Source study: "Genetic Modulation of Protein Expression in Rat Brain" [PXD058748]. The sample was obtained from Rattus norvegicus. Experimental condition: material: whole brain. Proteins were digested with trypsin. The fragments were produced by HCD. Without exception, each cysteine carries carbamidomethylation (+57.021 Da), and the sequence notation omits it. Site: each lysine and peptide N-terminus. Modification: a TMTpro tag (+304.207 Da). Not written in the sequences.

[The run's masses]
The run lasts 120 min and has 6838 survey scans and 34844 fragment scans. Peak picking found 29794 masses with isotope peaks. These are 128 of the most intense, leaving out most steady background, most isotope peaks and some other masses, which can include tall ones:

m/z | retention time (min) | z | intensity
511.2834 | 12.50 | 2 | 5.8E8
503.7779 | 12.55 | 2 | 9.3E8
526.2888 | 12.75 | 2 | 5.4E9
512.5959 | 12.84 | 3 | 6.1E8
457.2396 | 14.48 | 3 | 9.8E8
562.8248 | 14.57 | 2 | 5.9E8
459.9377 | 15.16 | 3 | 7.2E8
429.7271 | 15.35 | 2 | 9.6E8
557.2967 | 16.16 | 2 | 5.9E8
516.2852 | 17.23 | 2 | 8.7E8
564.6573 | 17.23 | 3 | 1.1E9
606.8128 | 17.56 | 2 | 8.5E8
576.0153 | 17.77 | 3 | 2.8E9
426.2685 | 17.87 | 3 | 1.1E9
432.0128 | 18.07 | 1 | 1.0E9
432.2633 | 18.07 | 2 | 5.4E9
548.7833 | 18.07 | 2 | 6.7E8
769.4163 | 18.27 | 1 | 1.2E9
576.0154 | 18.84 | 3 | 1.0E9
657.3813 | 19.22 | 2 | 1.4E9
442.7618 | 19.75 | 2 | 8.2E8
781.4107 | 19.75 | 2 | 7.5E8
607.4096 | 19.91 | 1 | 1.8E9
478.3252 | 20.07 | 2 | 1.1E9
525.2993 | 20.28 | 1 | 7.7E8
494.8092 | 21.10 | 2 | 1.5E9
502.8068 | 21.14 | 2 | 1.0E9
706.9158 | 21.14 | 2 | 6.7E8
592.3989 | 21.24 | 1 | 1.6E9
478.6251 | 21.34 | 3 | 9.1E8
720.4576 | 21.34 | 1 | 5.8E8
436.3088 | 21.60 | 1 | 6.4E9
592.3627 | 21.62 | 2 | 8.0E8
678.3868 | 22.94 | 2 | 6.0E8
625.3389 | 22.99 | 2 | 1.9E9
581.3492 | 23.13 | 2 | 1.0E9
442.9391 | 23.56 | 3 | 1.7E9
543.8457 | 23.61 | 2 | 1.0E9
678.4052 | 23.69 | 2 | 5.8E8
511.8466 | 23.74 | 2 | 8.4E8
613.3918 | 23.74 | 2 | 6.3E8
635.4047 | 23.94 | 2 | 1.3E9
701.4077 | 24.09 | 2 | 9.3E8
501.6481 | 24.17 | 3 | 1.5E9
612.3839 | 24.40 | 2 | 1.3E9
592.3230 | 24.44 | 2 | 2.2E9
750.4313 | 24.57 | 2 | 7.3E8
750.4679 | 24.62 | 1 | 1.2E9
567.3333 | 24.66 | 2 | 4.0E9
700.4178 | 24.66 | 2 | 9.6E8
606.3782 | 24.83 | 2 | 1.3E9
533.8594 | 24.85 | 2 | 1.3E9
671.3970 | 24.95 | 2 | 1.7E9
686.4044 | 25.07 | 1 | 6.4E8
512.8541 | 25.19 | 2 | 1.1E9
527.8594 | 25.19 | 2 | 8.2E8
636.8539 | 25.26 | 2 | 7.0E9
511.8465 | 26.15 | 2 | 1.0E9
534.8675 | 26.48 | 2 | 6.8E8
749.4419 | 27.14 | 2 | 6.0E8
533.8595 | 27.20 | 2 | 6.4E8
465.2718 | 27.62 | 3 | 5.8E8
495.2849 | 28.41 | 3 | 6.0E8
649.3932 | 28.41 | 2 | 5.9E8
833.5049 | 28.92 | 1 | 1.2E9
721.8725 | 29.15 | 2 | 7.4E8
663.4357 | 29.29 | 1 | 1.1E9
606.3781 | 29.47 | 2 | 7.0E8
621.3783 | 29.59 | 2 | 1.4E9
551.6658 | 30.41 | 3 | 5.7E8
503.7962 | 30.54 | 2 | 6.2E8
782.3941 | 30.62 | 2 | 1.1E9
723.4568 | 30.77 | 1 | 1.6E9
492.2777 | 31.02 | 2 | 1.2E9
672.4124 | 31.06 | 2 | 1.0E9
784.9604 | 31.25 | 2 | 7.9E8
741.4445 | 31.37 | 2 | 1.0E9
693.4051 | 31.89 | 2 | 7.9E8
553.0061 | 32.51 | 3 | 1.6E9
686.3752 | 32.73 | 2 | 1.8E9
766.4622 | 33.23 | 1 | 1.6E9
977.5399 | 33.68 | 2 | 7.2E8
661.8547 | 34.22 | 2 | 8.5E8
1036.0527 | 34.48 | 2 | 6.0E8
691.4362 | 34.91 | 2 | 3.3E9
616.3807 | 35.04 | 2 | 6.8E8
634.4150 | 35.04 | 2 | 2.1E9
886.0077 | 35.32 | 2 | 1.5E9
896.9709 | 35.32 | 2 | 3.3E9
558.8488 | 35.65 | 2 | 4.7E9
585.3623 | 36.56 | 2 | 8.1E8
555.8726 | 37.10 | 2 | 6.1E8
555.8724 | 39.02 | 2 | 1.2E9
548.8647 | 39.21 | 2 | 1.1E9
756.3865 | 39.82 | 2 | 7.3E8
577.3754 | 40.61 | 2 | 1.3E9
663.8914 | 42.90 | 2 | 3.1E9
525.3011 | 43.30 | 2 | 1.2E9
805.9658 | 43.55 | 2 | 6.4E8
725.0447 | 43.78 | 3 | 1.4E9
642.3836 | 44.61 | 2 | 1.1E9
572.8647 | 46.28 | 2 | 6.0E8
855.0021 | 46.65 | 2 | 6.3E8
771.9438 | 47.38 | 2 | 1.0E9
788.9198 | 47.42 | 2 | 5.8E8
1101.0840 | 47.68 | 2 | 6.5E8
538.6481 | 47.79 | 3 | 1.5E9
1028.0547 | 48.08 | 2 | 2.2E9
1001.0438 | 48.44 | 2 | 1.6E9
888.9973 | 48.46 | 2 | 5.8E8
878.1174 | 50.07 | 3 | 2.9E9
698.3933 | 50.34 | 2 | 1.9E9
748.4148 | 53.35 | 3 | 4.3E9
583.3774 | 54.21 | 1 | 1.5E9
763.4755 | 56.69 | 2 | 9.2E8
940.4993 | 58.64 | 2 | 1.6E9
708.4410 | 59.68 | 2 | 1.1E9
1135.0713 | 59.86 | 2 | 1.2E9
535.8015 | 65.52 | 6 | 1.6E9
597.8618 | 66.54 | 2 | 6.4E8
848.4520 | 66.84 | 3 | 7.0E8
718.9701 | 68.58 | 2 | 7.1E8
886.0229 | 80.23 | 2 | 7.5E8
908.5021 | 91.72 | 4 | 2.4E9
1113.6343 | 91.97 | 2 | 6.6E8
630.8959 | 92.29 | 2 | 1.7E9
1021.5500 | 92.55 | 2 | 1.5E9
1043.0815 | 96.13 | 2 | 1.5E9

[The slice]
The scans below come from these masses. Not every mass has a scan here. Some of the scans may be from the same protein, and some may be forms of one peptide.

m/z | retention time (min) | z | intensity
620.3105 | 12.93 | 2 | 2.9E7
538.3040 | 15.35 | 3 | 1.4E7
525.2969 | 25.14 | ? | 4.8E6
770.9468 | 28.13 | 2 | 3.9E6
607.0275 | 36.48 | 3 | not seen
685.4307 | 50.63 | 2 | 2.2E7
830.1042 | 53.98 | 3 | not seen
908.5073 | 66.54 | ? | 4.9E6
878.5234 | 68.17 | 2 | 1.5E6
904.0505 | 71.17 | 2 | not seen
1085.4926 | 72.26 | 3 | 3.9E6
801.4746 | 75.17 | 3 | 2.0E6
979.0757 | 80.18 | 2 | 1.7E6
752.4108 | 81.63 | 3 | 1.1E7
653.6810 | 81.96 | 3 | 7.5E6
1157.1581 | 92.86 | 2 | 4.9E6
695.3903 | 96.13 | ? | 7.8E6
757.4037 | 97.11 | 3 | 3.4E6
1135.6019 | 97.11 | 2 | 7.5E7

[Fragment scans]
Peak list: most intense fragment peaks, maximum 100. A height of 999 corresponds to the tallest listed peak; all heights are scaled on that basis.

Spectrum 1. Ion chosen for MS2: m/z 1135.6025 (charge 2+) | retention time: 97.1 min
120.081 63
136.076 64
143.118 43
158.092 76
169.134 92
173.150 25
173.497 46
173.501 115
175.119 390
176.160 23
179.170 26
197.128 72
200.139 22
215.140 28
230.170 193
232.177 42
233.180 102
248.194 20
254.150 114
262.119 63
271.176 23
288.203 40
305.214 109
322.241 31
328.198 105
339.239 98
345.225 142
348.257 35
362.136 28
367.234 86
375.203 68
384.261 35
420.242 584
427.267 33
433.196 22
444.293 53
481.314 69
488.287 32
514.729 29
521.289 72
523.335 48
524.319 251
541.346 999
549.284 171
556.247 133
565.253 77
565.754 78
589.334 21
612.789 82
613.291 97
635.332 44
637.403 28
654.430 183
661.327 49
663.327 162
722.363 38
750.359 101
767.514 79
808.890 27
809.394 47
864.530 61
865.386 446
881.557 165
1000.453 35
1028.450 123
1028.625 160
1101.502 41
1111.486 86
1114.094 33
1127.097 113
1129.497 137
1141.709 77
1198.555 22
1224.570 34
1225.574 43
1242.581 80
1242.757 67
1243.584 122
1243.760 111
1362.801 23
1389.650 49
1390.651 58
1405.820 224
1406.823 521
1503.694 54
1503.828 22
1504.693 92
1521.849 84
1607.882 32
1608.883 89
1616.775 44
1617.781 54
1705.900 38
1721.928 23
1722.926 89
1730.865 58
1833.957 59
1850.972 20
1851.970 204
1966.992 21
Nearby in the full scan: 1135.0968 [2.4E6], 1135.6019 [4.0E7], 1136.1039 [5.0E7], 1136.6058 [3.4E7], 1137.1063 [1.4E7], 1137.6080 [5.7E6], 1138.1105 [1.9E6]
First choice: DENSDYTLFNLIPVGLR (near certain, 99%)
Labelled peaks:
- immonium F, 120.081
- immonium Y, 136.076
- y1-NH3, 158.092
- int PV-CO, 169.134
- y1, 175.119
- int PV, 197.128
- int TL, 215.140
- int PVG, 254.150
- int FN, 262.119
- y2-NH3, 271.176
- y2, 288.203
- cleaved tag, 305.214
- y3-NH3, 328.198
- y3, 345.225
- int IPVG, 367.234
- int LFN, 375.203
- b1, 420.242
- y4-NH3, 427.267
- y4, 444.293
- int LFNL, 488.287
- a2, 521.289
- y5-NH3, 524.319
- y5, 541.346
- b2, 549.284
- a3, 635.332
- y6-NH3, 637.403
- y6, 654.430
- b3, 663.327
- a4, 722.363
- b4, 750.359
- y7, 767.514
- y8-NH3, 864.530
- b5, 865.386
- y8, 881.557
- a6, 1000.453
- b6, 1028.450
- y9, 1028.625
- a7, 1101.502
- b7-H2O, 1111.486
- precursor-NH3^2+, 1127.097
- b7, 1129.497
- y10, 1141.709
- b8-H2O, 1224.570
- b8-H2O isotope, 1225.574
- b8, 1242.581
- y11, 1242.757
- b8 isotope, 1243.584
- b9, 1389.650
- b9 isotope, 1390.651
- y12, 1405.820
- b10, 1503.694
- y13-NH3, 1503.828
- b10 isotope, 1504.693
- y14, 1607.882
- b11, 1616.775
- b11 isotope, 1617.781
- y15, 1721.928
- y16, 1850.972

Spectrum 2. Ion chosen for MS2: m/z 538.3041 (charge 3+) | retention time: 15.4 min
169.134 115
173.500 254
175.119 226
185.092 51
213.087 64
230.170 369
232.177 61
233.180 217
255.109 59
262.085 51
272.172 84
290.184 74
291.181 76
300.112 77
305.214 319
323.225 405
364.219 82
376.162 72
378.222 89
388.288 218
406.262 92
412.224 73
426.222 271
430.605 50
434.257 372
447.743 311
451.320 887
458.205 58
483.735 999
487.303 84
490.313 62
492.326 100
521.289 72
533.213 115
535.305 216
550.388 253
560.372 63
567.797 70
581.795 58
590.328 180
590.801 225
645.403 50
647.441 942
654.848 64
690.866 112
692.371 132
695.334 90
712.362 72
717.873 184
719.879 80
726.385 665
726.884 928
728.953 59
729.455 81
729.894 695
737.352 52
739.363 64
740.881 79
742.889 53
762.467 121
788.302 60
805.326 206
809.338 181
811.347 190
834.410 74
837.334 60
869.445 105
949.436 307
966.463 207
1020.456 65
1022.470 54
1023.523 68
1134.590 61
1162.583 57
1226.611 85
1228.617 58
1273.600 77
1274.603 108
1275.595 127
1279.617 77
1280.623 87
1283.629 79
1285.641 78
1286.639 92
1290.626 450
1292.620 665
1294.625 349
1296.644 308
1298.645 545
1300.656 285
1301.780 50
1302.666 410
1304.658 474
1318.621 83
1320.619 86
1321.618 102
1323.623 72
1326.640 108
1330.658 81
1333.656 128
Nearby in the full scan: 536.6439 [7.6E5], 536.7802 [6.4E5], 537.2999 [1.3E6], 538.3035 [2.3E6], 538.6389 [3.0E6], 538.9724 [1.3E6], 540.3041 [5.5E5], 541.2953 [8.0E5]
First choice: ETCRDPVK (near certain, 99%)
Labelled peaks:
- cleaved tag, 305.214
- a1, 406.262
- b4^2+, 426.222
- b1, 434.257
- y1, 451.320
- b5^2+, 483.735
- int TCRD, 533.213
- b2, 535.305
- y2, 550.388
- b7^2+, 581.795
- y7^2+, 590.328
- y3, 647.441
- b3, 695.334
- y4, 762.467
- b4-NH3, 834.410
- b5-NH3, 949.436
- b5, 966.463
- a7, 1134.590
- b7, 1162.583

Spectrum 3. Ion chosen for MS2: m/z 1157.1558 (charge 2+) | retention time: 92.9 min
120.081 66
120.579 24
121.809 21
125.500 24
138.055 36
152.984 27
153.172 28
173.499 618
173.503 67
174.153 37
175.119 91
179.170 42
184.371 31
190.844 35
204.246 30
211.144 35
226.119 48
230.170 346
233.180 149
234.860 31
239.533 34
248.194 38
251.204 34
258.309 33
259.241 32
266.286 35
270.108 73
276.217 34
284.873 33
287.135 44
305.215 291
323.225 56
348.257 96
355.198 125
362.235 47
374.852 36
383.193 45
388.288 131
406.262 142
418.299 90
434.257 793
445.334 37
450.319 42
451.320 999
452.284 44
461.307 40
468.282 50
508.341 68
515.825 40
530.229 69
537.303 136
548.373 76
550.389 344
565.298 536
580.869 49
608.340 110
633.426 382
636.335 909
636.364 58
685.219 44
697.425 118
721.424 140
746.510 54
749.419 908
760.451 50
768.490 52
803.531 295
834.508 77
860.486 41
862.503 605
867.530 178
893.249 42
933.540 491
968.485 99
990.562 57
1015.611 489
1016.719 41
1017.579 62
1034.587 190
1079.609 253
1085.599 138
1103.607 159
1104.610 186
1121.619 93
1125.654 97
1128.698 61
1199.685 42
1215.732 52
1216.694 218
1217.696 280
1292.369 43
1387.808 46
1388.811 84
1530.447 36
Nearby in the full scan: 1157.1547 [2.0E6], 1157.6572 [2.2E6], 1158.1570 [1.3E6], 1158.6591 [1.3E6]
First choice: EMALLATSLPDGIM(+15.99)VK (near certain, 99%)
Labelled peaks:
- int LP, 211.144
- int PDG, 270.108
- cleaved tag, 305.215
- int LPDG, 383.193
- a1, 406.262
- b1, 434.257
- y1, 451.320
- int PDGIM(+15.99), 530.229
- a2, 537.303
- y2, 550.389
- b2, 565.298
- a3, 608.340
- y3-CH4SO, 633.426
- b3, 636.335
- y3, 697.425
- a4, 721.424
- y4-CH4SO, 746.510
- b4, 749.419
- y5-CH4SO, 803.531
- a5, 834.508
- b5, 862.503
- y5, 867.530
- b6, 933.540
- y7-CH4SO, 1015.611
- b7, 1034.587
- y7, 1079.609
- b8-H2O, 1103.607
- b8-H2O isotope, 1104.610
- b8, 1121.619
- y8-CH4SO, 1128.698
- y9-CH4SO, 1215.732
- b9-H2O, 1216.694
- b9-H2O isotope, 1217.696
- y11-CH4SO, 1387.808

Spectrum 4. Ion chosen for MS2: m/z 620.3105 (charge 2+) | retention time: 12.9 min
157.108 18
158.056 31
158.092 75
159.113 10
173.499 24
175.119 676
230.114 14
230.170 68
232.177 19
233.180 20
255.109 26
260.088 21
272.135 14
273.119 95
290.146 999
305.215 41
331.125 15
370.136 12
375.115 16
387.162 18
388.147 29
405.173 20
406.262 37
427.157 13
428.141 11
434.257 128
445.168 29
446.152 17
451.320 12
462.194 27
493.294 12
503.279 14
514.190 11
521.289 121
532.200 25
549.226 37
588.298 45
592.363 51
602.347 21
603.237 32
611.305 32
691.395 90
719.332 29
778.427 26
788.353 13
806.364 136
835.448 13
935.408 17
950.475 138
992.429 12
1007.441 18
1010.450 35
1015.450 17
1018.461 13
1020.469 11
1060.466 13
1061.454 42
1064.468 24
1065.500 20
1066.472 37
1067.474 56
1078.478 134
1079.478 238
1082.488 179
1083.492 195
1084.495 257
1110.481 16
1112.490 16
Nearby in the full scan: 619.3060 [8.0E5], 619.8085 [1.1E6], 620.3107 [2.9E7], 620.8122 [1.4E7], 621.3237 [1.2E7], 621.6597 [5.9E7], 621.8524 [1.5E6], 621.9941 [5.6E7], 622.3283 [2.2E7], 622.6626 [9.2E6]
First choice: ESVASGDDR (near certain, 99%)
Labelled peaks:
- y1-H2O, 157.108
- y1-NH3, 158.092
- y1, 175.119
- int SGD, 260.088
- y2-H2O, 272.135
- y2-NH3, 273.119
- y2, 290.146
- cleaved tag, 305.215
- int ASGD, 331.125
- int SGDD, 375.115
- y3-H2O, 387.162
- y3-NH3, 388.147
- y3, 405.173
- a1, 406.262
- b1, 434.257
- y4-NH3, 445.168
- y4, 462.194
- a2, 493.294
- b2-H2O, 503.279
- b2, 521.289
- y5-NH3, 532.200
- y5, 549.226
- a3, 592.363
- b3-H2O, 602.347
- y6-NH3, 603.237
- precursor-H2O^2+, 611.305
- b4, 691.395
- y7, 719.332
- b5, 778.427
- y8-H2O, 788.353
- y8, 806.364
- b6, 835.448
- b7, 950.475
- b8, 1065.500

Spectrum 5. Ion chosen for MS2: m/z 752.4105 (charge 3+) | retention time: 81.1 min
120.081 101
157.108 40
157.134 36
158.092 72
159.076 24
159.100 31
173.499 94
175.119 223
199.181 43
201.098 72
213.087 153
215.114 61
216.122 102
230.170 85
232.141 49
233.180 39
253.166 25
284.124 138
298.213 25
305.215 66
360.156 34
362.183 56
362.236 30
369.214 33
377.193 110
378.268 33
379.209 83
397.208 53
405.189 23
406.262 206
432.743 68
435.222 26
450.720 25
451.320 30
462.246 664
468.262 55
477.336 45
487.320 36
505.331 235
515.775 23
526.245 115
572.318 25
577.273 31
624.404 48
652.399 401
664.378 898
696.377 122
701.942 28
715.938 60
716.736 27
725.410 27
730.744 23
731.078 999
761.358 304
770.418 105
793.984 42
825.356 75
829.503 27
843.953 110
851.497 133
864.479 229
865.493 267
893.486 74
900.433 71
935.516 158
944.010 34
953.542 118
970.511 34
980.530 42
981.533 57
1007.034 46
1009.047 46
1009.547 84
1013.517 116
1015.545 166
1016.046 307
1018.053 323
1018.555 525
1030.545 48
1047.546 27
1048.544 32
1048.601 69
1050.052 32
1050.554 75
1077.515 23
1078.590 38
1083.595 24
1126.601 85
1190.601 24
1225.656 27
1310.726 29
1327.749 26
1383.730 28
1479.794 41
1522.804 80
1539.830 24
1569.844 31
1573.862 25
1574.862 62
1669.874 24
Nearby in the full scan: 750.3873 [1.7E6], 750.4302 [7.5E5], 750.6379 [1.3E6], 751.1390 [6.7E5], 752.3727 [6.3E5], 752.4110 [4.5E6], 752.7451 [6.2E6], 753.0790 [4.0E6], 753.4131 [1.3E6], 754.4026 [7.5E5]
First choice: TVFPDAIIIRPSDM(+15.99)FGR (near certain, 99%)
Labelled peaks:
- immonium F, 120.081
- y1-H2O, 157.108
- y1-NH3, 158.092
- y1, 175.119
- y2-NH3, 215.114
- y2, 232.141
- int PDA, 284.124
- int AII, 298.213
- cleaved tag, 305.215
- int FPD, 360.156
- y3-NH3, 362.183
- a1, 378.268
- y3, 379.209
- int PDAI, 397.208
- b1, 406.262
- y4-CH4SO, 462.246
- a2, 477.336
- b2-H2O, 487.320
- b2, 505.331
- y4, 526.245
- y5-CH4SO, 577.273
- a3, 624.404
- b3, 652.399
- y12-CH4SO^2+, 664.378
- y12^2+, 696.377
- b10^2+, 715.938
- precursor-CH4SO^3+, 731.078
- y7-CH4SO, 761.358
- y7, 825.356
- b5, 864.479
- b13^2+, 865.493
- b6, 935.516
- y9-CH4SO, 1030.545
- b7, 1048.601
- y9-NH3, 1077.515
- y10-NH3, 1190.601
- y12-CH4SO, 1327.749
- y14-CH4SO, 1539.830

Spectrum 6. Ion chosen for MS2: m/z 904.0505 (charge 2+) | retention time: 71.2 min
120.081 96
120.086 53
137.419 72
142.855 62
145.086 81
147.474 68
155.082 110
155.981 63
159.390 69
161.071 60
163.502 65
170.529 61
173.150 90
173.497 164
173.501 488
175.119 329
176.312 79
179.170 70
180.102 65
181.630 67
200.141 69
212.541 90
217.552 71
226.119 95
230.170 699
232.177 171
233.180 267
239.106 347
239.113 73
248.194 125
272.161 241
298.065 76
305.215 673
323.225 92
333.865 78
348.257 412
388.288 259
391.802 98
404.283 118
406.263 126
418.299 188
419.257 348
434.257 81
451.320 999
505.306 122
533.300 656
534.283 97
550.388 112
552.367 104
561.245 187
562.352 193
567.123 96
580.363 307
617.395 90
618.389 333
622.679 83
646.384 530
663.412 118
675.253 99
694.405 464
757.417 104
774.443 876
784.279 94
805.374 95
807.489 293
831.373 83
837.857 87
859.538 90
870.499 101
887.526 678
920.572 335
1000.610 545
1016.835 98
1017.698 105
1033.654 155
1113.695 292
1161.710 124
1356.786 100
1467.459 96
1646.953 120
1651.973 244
First choice: NNIQILLNEK (near certain, 99%)
Labelled peaks:
- cleaved tag, 305.215
- b1, 419.257
- y1, 451.320
- a2, 505.306
- b2, 533.300
- y2-H2O, 562.352
- y2, 580.363
- a3, 618.389
- b3, 646.384
- y3, 694.405
- b4-NH3, 757.417
- b4, 774.443
- y4, 807.489
- b5-NH3, 870.499
- b5, 887.526
- y5, 920.572
- b6, 1000.610
- y6, 1033.654
- b7, 1113.695
- y7, 1161.710
- b9, 1356.786

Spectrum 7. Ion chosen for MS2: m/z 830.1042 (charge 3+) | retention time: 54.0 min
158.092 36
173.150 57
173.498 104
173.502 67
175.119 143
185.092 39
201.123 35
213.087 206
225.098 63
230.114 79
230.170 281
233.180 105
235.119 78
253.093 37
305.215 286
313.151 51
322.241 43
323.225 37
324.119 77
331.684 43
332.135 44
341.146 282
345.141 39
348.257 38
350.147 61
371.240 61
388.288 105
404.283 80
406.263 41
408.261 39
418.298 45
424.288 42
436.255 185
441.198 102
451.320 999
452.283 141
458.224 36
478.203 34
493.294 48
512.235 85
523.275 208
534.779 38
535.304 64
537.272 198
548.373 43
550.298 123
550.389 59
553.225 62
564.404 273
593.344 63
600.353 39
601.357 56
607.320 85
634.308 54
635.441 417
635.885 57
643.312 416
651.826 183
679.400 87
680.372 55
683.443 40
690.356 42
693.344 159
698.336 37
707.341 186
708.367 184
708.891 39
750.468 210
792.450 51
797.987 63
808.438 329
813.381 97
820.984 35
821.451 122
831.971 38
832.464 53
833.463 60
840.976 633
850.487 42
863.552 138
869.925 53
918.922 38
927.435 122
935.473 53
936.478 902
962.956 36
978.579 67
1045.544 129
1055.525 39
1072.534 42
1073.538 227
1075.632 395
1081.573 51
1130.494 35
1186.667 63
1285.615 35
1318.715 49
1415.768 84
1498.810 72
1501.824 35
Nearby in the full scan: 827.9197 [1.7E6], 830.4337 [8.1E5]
First choice: MNGTLDHPDQPDLDAIK (near certain, 99%)
Labelled peaks:
- int PD-CO, 185.092
- int PD, 213.087
- int DH-CO, 225.098
- int HP, 235.119
- int DH, 253.093
- cleaved tag, 305.215
- int PDQ, 341.146
- int DHP, 350.147
- a1, 408.261
- b1, 436.255
- int PDLD, 441.198
- y1, 451.320
- int HPDQ, 478.203
- int PDLDA, 512.235
- b7^2+, 537.272
- b2, 550.298
- int PDQPD, 553.225
- y2, 564.404
- y8-H2O^2+, 593.344
- b3, 607.320
- b9-H2O^2+, 634.308
- y3, 635.441
- b9^2+, 643.312
- a4, 680.372
- b4-H2O, 690.356
- b10-H2O^2+, 698.336
- b10^2+, 707.341
- b4, 708.367
- y4, 750.468
- b12^2+, 813.381
- b5, 821.451
- y5, 863.552
- b13^2+, 869.925
- b14-NH3^2+, 918.922
- b14^2+, 927.435
- b6, 936.478
- b15^2+, 962.956
- y6, 978.579
- a7, 1045.544
- b7-H2O, 1055.525
- b7, 1073.538
- y7, 1075.632
- y8-NH3, 1186.667
- b9, 1285.615
- y9, 1318.715
- y10, 1415.768

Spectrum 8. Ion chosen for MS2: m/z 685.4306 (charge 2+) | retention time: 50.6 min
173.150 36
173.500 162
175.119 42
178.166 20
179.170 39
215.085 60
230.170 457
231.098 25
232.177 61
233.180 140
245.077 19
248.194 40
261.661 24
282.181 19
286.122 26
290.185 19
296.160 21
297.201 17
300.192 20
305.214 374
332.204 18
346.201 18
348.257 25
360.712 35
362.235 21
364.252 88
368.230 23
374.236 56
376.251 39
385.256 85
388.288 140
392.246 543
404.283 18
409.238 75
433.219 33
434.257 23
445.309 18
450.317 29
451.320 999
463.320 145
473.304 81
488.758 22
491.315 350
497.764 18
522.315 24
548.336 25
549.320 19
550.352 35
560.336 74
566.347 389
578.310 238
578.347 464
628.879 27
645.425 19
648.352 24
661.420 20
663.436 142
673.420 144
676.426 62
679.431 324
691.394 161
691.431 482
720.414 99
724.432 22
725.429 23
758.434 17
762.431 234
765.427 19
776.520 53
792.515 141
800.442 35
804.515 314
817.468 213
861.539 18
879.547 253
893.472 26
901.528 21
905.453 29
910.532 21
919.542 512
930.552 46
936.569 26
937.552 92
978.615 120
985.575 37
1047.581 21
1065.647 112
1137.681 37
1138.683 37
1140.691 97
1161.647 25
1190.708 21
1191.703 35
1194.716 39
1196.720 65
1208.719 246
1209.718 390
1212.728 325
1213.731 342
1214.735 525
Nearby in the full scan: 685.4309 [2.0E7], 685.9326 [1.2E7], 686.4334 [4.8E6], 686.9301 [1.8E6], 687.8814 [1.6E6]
First choice: SVSLLDK (near certain, 99%)
Labelled peaks:
- int VSL-H2O, 282.181
- int VSL, 300.192
- cleaved tag, 305.214
- a1, 364.252
- b1, 392.246
- y1, 451.320
- a2, 463.320
- b2-H2O, 473.304
- b2, 491.315
- y2-H2O, 548.336
- y2-NH3, 549.320
- a3, 550.352
- b3-H2O, 560.336
- y2, 566.347
- b3, 578.347
- y3-H2O, 661.420
- a4, 663.436
- b4-H2O, 673.420
- precursor-H2O^2+, 676.426
- y3, 679.431
- b4, 691.431
- a5, 776.520
- y4, 792.515
- b5, 804.515
- y5-H2O, 861.539
- y5, 879.547
- b6-H2O, 901.528
- b6, 919.542
- y6, 978.615

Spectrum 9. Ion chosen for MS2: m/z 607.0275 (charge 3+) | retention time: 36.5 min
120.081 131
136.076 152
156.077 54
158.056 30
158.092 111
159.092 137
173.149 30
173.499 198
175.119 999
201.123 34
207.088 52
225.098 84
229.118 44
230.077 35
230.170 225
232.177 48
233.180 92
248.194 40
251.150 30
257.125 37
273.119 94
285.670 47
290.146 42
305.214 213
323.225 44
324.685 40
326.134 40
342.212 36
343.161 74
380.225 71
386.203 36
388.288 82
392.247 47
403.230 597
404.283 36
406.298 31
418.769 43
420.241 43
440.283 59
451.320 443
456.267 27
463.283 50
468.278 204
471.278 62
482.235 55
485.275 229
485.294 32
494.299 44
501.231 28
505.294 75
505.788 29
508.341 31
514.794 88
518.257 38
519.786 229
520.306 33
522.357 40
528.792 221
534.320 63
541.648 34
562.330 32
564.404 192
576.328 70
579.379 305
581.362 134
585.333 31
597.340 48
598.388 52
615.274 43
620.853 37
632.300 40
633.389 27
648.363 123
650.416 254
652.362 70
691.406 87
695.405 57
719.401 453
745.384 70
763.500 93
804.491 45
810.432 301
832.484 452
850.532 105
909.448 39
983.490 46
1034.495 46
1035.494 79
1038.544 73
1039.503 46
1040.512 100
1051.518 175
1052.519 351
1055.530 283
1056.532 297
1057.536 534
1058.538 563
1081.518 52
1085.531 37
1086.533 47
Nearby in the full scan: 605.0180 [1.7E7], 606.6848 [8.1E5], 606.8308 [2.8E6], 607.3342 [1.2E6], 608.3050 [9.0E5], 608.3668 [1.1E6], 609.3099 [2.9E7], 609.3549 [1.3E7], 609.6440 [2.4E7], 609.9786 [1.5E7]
First choice: SAAGGALHSLAGAK (near certain, 99%)
Labelled peaks:
- int AAGG, 257.125
- cleaved tag, 305.214
- b1, 392.247
- y1, 451.320
- b2, 463.283
- b8^2+, 485.275
- y7-H2O^2+, 485.294
- y7^2+, 494.299
- b9-H2O^2+, 519.786
- y2, 522.357
- b9^2+, 528.792
- b3, 534.320
- b10-H2O^2+, 576.328
- y3, 579.379
- b10^2+, 585.333
- b11^2+, 620.853
- y4-NH3, 633.389
- b5, 648.363
- y4, 650.416
- a6, 691.406
- b6, 719.401
- y5, 763.500
- a7, 804.491
- b7, 832.484
- y6, 850.532

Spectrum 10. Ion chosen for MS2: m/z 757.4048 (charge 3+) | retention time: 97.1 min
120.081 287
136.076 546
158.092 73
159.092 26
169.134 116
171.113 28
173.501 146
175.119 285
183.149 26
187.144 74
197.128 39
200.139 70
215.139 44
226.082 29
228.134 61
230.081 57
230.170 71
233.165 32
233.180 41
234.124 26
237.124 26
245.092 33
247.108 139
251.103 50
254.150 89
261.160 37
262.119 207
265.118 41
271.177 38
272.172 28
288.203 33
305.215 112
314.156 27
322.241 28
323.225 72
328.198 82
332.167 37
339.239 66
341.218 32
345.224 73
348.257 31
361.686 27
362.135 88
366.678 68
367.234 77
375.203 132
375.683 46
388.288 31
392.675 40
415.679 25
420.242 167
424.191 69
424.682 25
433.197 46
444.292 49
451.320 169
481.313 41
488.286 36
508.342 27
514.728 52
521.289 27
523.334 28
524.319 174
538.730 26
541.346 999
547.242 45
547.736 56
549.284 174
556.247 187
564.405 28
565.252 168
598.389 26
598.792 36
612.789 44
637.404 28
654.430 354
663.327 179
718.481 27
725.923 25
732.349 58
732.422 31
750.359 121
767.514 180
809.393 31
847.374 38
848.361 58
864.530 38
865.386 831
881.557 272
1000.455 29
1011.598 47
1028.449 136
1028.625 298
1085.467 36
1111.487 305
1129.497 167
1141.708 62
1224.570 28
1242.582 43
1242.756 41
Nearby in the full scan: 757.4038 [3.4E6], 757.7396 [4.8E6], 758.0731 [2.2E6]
The same neutral mass as scan 1, in a different charge state and at about the same time. Shared peaks include that scan's y4, y5, y6, y7, y8, y9, y10 and y11.
First choice: DENSDYTLFNLIPVGLR (near certain, 99%)
Labelled peaks:
- immonium F, 120.081
- immonium Y, 136.076
- y1-NH3, 158.092
- int PV-CO, 169.134
- int GL, 171.113
- y1, 175.119
- int TL-CO, 187.144
- int PV, 197.128
- int NL-CO, 200.139
- int TL, 215.139
- int NL, 228.134
- int LF-CO, 233.165
- int FN-CO, 234.124
- int YT-CO, 237.124
- int YT-H2O, 247.108
- int PVG, 254.150
- int LF, 261.160
- int FN, 262.119
- int YT, 265.118
- y5^2+, 271.177
- y2, 288.203
- cleaved tag, 305.215
- y3-NH3, 328.198
- int NLI, 341.218
- y3, 345.224
- int IPVG, 367.234
- int LFN, 375.203
- b1, 420.242
- y4, 444.292
- int LFNL, 488.286
- a2, 521.289
- y5-NH3, 524.319
- y5, 541.346
- b2, 549.284
- y6-NH3, 637.404
- y6, 654.430
- b3, 663.327
- b4-H2O, 732.349
- b4, 750.359
- y7, 767.514
- b5-H2O, 847.374
- b5-NH3, 848.361
- y8-NH3, 864.530
- b5, 865.386
- y8, 881.557
- a6, 1000.455
- y9-NH3, 1011.598
- b6, 1028.449
- y9, 1028.625
- b7-H2O, 1111.487
- b7, 1129.497
- y10, 1141.708
- b8-H2O, 1224.570
- b8, 1242.582
- y11, 1242.756

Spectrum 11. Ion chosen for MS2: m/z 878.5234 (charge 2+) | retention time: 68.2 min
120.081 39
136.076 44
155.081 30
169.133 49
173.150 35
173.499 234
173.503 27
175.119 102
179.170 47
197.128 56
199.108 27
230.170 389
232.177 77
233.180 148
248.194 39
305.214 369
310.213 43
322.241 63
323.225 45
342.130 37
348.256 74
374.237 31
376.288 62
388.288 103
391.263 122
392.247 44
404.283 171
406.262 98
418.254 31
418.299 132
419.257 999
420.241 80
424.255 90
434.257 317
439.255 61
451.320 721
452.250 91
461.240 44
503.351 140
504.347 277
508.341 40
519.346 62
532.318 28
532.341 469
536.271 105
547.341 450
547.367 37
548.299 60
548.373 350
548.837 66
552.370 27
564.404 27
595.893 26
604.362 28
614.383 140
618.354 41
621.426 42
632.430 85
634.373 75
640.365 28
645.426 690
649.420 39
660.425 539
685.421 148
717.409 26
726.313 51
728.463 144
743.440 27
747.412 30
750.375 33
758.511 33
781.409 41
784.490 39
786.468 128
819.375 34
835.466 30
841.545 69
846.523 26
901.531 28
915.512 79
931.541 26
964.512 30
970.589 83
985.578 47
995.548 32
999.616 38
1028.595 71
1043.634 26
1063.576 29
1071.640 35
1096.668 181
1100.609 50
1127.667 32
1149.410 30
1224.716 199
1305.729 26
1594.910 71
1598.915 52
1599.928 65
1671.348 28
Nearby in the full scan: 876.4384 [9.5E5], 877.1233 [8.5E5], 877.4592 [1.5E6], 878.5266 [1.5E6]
First choice: NIPVLETAYK (very likely, 90%)
Labelled peaks:
- immonium Y, 136.076
- cleaved tag, 305.214
- int IPV, 310.213
- a1, 391.263
- b1, 419.257
- int PVLE, 439.255
- y1, 451.320
- a2, 504.347
- b2, 532.341
- y2, 614.383
- y3, 685.421
- b4, 728.463
- y4, 786.468
- b5, 841.545
- y5, 915.512
- b6, 970.589
- y6, 1028.595
- b7, 1071.640
- y7, 1127.667
- y8, 1224.716
- b9, 1305.729

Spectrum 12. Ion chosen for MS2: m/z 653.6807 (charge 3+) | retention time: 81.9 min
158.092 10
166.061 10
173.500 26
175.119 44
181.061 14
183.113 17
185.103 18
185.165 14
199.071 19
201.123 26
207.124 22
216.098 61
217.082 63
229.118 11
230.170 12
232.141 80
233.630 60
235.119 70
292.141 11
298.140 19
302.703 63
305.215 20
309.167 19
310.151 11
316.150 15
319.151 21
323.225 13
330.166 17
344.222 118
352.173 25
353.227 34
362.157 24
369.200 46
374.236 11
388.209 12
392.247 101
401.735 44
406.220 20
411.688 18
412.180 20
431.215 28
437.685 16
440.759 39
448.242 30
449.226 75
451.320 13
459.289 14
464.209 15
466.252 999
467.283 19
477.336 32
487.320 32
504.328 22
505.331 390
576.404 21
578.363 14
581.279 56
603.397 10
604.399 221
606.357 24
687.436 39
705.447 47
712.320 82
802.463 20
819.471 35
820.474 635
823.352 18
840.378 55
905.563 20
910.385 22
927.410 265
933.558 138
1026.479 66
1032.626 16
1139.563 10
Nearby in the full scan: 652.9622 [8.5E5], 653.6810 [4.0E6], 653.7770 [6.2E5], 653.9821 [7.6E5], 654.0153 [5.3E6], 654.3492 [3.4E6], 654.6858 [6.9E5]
First choice: SIVTDLVSQMDPHGR (near certain, 99%)
Labelled peaks:
- y1-NH3, 158.092
- y1, 175.119
- int VT-H2O, 183.113
- y3^2+, 185.103
- int TD-H2O, 199.071
- int VT, 201.123
- int PH-CO, 207.124
- int SQ, 216.098
- int TD, 217.082
- int DL, 229.118
- y2, 232.141
- y4^2+, 233.630
- int PH, 235.119
- int PHG, 292.141
- int VTD-H2O, 298.140
- cleaved tag, 305.215
- int VTD, 316.150
- int TDL, 330.166
- y3-NH3, 352.173
- y3, 369.200
- b1, 392.247
- y7-H2O^2+, 411.688
- y7-NH3^2+, 412.180
- y4-H2O, 448.242
- y4-NH3, 449.226
- y8^2+, 464.209
- y4, 466.252
- a2, 477.336
- b2-H2O, 487.320
- b2, 505.331
- a3, 576.404
- y5, 581.279
- b3, 604.399
- b4-H2O, 687.436
- b4, 705.447
- y6, 712.320
- b5-H2O, 802.463
- b5, 820.474
- y7-NH3, 823.352
- y7, 840.378
- a6, 905.563
- y8-NH3, 910.385
- y8, 927.410
- b6, 933.558
- y9, 1026.479
- b7, 1032.626
- y10, 1139.563

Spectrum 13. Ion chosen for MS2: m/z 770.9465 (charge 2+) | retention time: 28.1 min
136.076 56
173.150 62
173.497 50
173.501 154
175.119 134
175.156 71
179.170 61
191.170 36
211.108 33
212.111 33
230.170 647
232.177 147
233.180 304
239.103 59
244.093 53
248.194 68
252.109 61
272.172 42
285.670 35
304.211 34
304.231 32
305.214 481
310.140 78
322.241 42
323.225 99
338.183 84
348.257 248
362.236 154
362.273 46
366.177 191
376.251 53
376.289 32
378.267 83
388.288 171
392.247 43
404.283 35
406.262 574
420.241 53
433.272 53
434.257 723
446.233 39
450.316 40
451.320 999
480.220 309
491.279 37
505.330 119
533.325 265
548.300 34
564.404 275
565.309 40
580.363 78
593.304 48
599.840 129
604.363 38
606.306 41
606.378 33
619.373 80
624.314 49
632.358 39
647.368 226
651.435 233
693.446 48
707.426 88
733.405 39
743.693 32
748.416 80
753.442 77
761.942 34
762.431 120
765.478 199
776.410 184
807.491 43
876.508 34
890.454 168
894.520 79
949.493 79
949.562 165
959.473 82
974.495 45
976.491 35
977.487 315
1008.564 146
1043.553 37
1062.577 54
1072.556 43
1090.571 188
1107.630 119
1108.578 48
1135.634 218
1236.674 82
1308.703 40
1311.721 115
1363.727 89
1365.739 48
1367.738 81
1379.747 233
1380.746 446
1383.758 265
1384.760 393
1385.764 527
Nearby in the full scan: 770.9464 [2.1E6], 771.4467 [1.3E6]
First choice: EVNENSLK (near certain, 99%)
Labelled peaks:
- cleaved tag, 305.214
- a1, 406.262
- b1, 434.257
- y1, 451.320
- a2, 505.330
- b2, 533.325
- y2, 564.404
- a3, 619.373
- b3, 647.368
- y3, 651.435
- a4, 748.416
- precursor-H2O^2+, 761.942
- precursor-NH3^2+, 762.431
- y4, 765.478
- b4, 776.410
- y5-H2O, 876.508
- b5, 890.454
- y5, 894.520
- a6, 949.493
- b6-H2O, 959.473
- b6, 977.487
- y6, 1008.564
- a7, 1062.577
- b7-H2O, 1072.556
- b7, 1090.571
- y7, 1107.630

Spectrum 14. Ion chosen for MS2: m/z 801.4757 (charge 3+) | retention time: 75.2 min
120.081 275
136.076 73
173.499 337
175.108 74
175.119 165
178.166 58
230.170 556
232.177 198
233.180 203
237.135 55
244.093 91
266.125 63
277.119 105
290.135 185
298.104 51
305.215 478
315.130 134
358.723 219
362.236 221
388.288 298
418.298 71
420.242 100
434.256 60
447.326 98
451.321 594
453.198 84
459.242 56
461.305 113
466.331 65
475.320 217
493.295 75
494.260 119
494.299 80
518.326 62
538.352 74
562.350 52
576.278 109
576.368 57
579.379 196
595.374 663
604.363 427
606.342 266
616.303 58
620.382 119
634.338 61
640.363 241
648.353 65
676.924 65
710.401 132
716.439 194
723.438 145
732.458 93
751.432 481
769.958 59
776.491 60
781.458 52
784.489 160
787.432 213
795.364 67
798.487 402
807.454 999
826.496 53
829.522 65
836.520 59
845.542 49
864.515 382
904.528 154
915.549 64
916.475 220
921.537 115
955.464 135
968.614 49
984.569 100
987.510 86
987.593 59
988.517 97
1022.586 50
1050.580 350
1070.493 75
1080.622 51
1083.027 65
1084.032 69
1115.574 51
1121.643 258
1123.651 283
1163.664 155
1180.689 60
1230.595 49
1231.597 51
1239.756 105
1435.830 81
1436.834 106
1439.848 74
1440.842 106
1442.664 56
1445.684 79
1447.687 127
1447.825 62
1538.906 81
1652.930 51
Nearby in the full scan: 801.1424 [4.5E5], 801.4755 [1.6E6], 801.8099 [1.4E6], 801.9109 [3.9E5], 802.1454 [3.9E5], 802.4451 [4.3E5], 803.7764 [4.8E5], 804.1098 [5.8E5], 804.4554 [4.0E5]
First choice: GLEFIGEIKPDGSK (near certain, 99%)
Labelled peaks:
- immonium F, 120.081
- int EF, 277.119
- cleaved tag, 305.215
- b1, 362.236
- a2, 447.326
- y1, 451.321
- b2, 475.320
- y2, 538.352
- a3, 576.368
- y3, 595.374
- b3, 604.363
- y6^2+, 620.382
- y7^2+, 676.924
- y4, 710.401
- a4, 723.438
- int GEIK, 732.458
- b4, 751.432
- y9^2+, 769.958
- b9^2+, 798.487
- y5, 807.454
- y10^2+, 826.496
- a5, 836.520
- b5, 864.515
- b11^2+, 904.528
- b6, 921.537
- a7, 1022.586
- b7, 1050.580
- b8, 1163.664
- y6, 1239.756
- y9, 1538.906

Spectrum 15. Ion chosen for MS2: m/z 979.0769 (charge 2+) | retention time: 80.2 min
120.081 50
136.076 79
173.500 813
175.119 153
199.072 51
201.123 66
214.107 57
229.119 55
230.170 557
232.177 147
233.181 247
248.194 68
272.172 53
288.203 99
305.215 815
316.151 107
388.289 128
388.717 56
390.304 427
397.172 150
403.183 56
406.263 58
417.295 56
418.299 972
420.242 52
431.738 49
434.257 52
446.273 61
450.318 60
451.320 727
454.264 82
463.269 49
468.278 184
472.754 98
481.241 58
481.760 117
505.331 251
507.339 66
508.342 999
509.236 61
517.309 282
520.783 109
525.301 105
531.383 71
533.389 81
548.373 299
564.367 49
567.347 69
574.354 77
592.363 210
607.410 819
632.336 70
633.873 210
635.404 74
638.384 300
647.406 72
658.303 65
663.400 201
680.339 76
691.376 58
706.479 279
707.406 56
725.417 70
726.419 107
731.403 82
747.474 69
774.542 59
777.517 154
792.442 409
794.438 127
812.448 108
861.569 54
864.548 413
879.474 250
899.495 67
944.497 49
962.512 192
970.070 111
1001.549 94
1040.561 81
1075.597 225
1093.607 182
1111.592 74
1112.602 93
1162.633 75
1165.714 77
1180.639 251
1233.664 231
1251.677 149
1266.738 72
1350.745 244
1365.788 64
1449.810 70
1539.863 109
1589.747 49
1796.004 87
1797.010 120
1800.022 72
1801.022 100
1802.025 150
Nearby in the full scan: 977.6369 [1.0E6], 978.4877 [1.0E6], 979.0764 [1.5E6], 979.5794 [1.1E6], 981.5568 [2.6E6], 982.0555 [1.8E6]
First choice: ISSAESTISAVVGK (near certain, 99%)
Labelled peaks:
- int IS, 201.123
- cleaved tag, 305.215
- a1, 390.304
- b1, 418.299
- y1, 451.320
- b2, 505.331
- y2, 508.342
- a3, 564.367
- b3-H2O, 574.354
- b3, 592.363
- y3, 607.410
- a4, 635.404
- b4, 663.400
- y4, 706.479
- y5, 777.517
- b5, 792.442
- y6, 864.548
- b6, 879.474
- b7-H2O, 962.512
- precursor-H2O^2+, 970.070
- b8-H2O, 1075.597
- b8, 1093.607
- b9-H2O, 1162.633
- y9, 1165.714
- b9, 1180.639
- b10-H2O, 1233.664
- b10, 1251.677
- b11, 1350.745
- y11, 1365.788
- b12, 1449.810
- y13, 1539.863

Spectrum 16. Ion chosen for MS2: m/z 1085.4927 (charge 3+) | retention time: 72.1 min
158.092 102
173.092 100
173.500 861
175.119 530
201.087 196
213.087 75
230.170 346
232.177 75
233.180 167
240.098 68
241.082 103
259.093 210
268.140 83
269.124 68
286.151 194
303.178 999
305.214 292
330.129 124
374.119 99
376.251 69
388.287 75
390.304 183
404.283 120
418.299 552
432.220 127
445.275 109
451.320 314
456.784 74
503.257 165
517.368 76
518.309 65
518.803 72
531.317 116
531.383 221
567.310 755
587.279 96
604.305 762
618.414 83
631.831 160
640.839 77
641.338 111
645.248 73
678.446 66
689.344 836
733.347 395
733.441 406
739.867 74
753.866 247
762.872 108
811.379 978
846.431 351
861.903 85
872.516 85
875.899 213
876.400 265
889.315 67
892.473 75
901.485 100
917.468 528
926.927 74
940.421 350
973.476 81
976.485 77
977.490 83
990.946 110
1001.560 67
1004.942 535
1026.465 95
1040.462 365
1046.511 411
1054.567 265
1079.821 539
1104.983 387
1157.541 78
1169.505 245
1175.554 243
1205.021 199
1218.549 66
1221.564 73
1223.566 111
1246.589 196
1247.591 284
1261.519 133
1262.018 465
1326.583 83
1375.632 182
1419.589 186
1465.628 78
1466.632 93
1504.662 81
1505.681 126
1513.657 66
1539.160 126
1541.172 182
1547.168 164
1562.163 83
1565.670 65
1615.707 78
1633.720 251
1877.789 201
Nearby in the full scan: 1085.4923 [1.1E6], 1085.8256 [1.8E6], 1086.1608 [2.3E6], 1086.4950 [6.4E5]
First choice: ILSDREDEDEDEEEAEEALETAEQR (near certain, 99%)
Labelled peaks:
- y1-NH3, 158.092
- int TA, 173.092
- y1, 175.119
- int EA, 201.087
- int EE-H2O, 241.082
- int EE, 259.093
- y2-NH3, 286.151
- y2, 303.178
- cleaved tag, 305.214
- int EEA, 330.129
- int EDE, 374.119
- a1, 390.304
- b1, 418.299
- y3, 432.220
- b5^2+, 445.275
- y4, 503.257
- b2, 531.383
- b7^2+, 567.310
- y5-NH3, 587.279
- y5, 604.305
- b3, 618.414
- b8^2+, 631.831
- b9^2+, 689.344
- y6, 733.347
- b4, 733.441
- b10^2+, 753.866
- b11^2+, 811.379
- y7, 846.431
- b5-NH3, 872.516
- b12^2+, 875.899
- b12^2+ isotope, 876.400
- y8, 917.468
- b13^2+, 940.421
- b6-NH3, 1001.560
- b14^2+, 1004.942
- b15^2+, 1040.462
- y9, 1046.511
- precursor-NH3^3+, 1079.821
- b16^2+, 1104.983
- y10-H2O, 1157.541
- b17^2+, 1169.505
- y10, 1175.554
- b18^2+, 1205.021
- y11, 1246.589
- y11 isotope, 1247.591
- y21^2+, 1261.519
- y12, 1375.632
- y14-H2O, 1615.707
- y14, 1633.720
- y16, 1877.789

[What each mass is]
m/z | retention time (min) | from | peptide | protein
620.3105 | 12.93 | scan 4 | ESVASGDDR | Map1b
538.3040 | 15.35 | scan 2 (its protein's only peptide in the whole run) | ETCRDPVK | Bscl2 (rests on one peptide)
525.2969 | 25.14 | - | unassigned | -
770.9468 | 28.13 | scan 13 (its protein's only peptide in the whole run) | EVNENSLK | Tcaim (rests on one peptide)
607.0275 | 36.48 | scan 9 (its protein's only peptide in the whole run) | SAAGGALHSLAGAK | Pex10 (rests on one peptide)
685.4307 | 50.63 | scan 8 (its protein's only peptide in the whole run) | SVSLLDK | Lnpep (rests on one peptide)
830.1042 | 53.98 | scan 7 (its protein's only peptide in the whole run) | MNGTLDHPDQPDLDAIK | Celf1 (rests on one peptide)
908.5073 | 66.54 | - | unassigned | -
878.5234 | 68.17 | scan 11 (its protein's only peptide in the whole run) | NIPVLETAYK | Smg1 (rests on one peptide)
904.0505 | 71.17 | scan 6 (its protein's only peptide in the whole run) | NNIQILLNEK | Spetex2el3 (rests on one peptide)
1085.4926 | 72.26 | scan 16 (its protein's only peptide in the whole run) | ILSDREDEDEDEEEAEEALETAEQR | Plcd3 (rests on one peptide)
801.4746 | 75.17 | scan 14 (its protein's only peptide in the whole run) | GLEFIGEIKPDGSK | Ig-like domain-containing protein (A0ABK0L6I8) (rests on one peptide)
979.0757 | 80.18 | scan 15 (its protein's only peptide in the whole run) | ISSAESTISAVVGK | Wdr19 (rests on one peptide)
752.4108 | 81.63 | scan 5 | TVFPDAIIIRPSDM(+15.99)FGR | Ndufa9
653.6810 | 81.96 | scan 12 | SIVTDLVSQMDPHGR | Opa1
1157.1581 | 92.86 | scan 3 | EMALLATSLPDGIM(+15.99)VK | Ube2o
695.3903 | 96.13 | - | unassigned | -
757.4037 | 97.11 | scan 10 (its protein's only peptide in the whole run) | DENSDYTLFNLIPVGLR | Fgf12 (rests on one peptide)
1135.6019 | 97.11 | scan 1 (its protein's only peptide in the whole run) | DENSDYTLFNLIPVGLR | Fgf12 (rests on one peptide)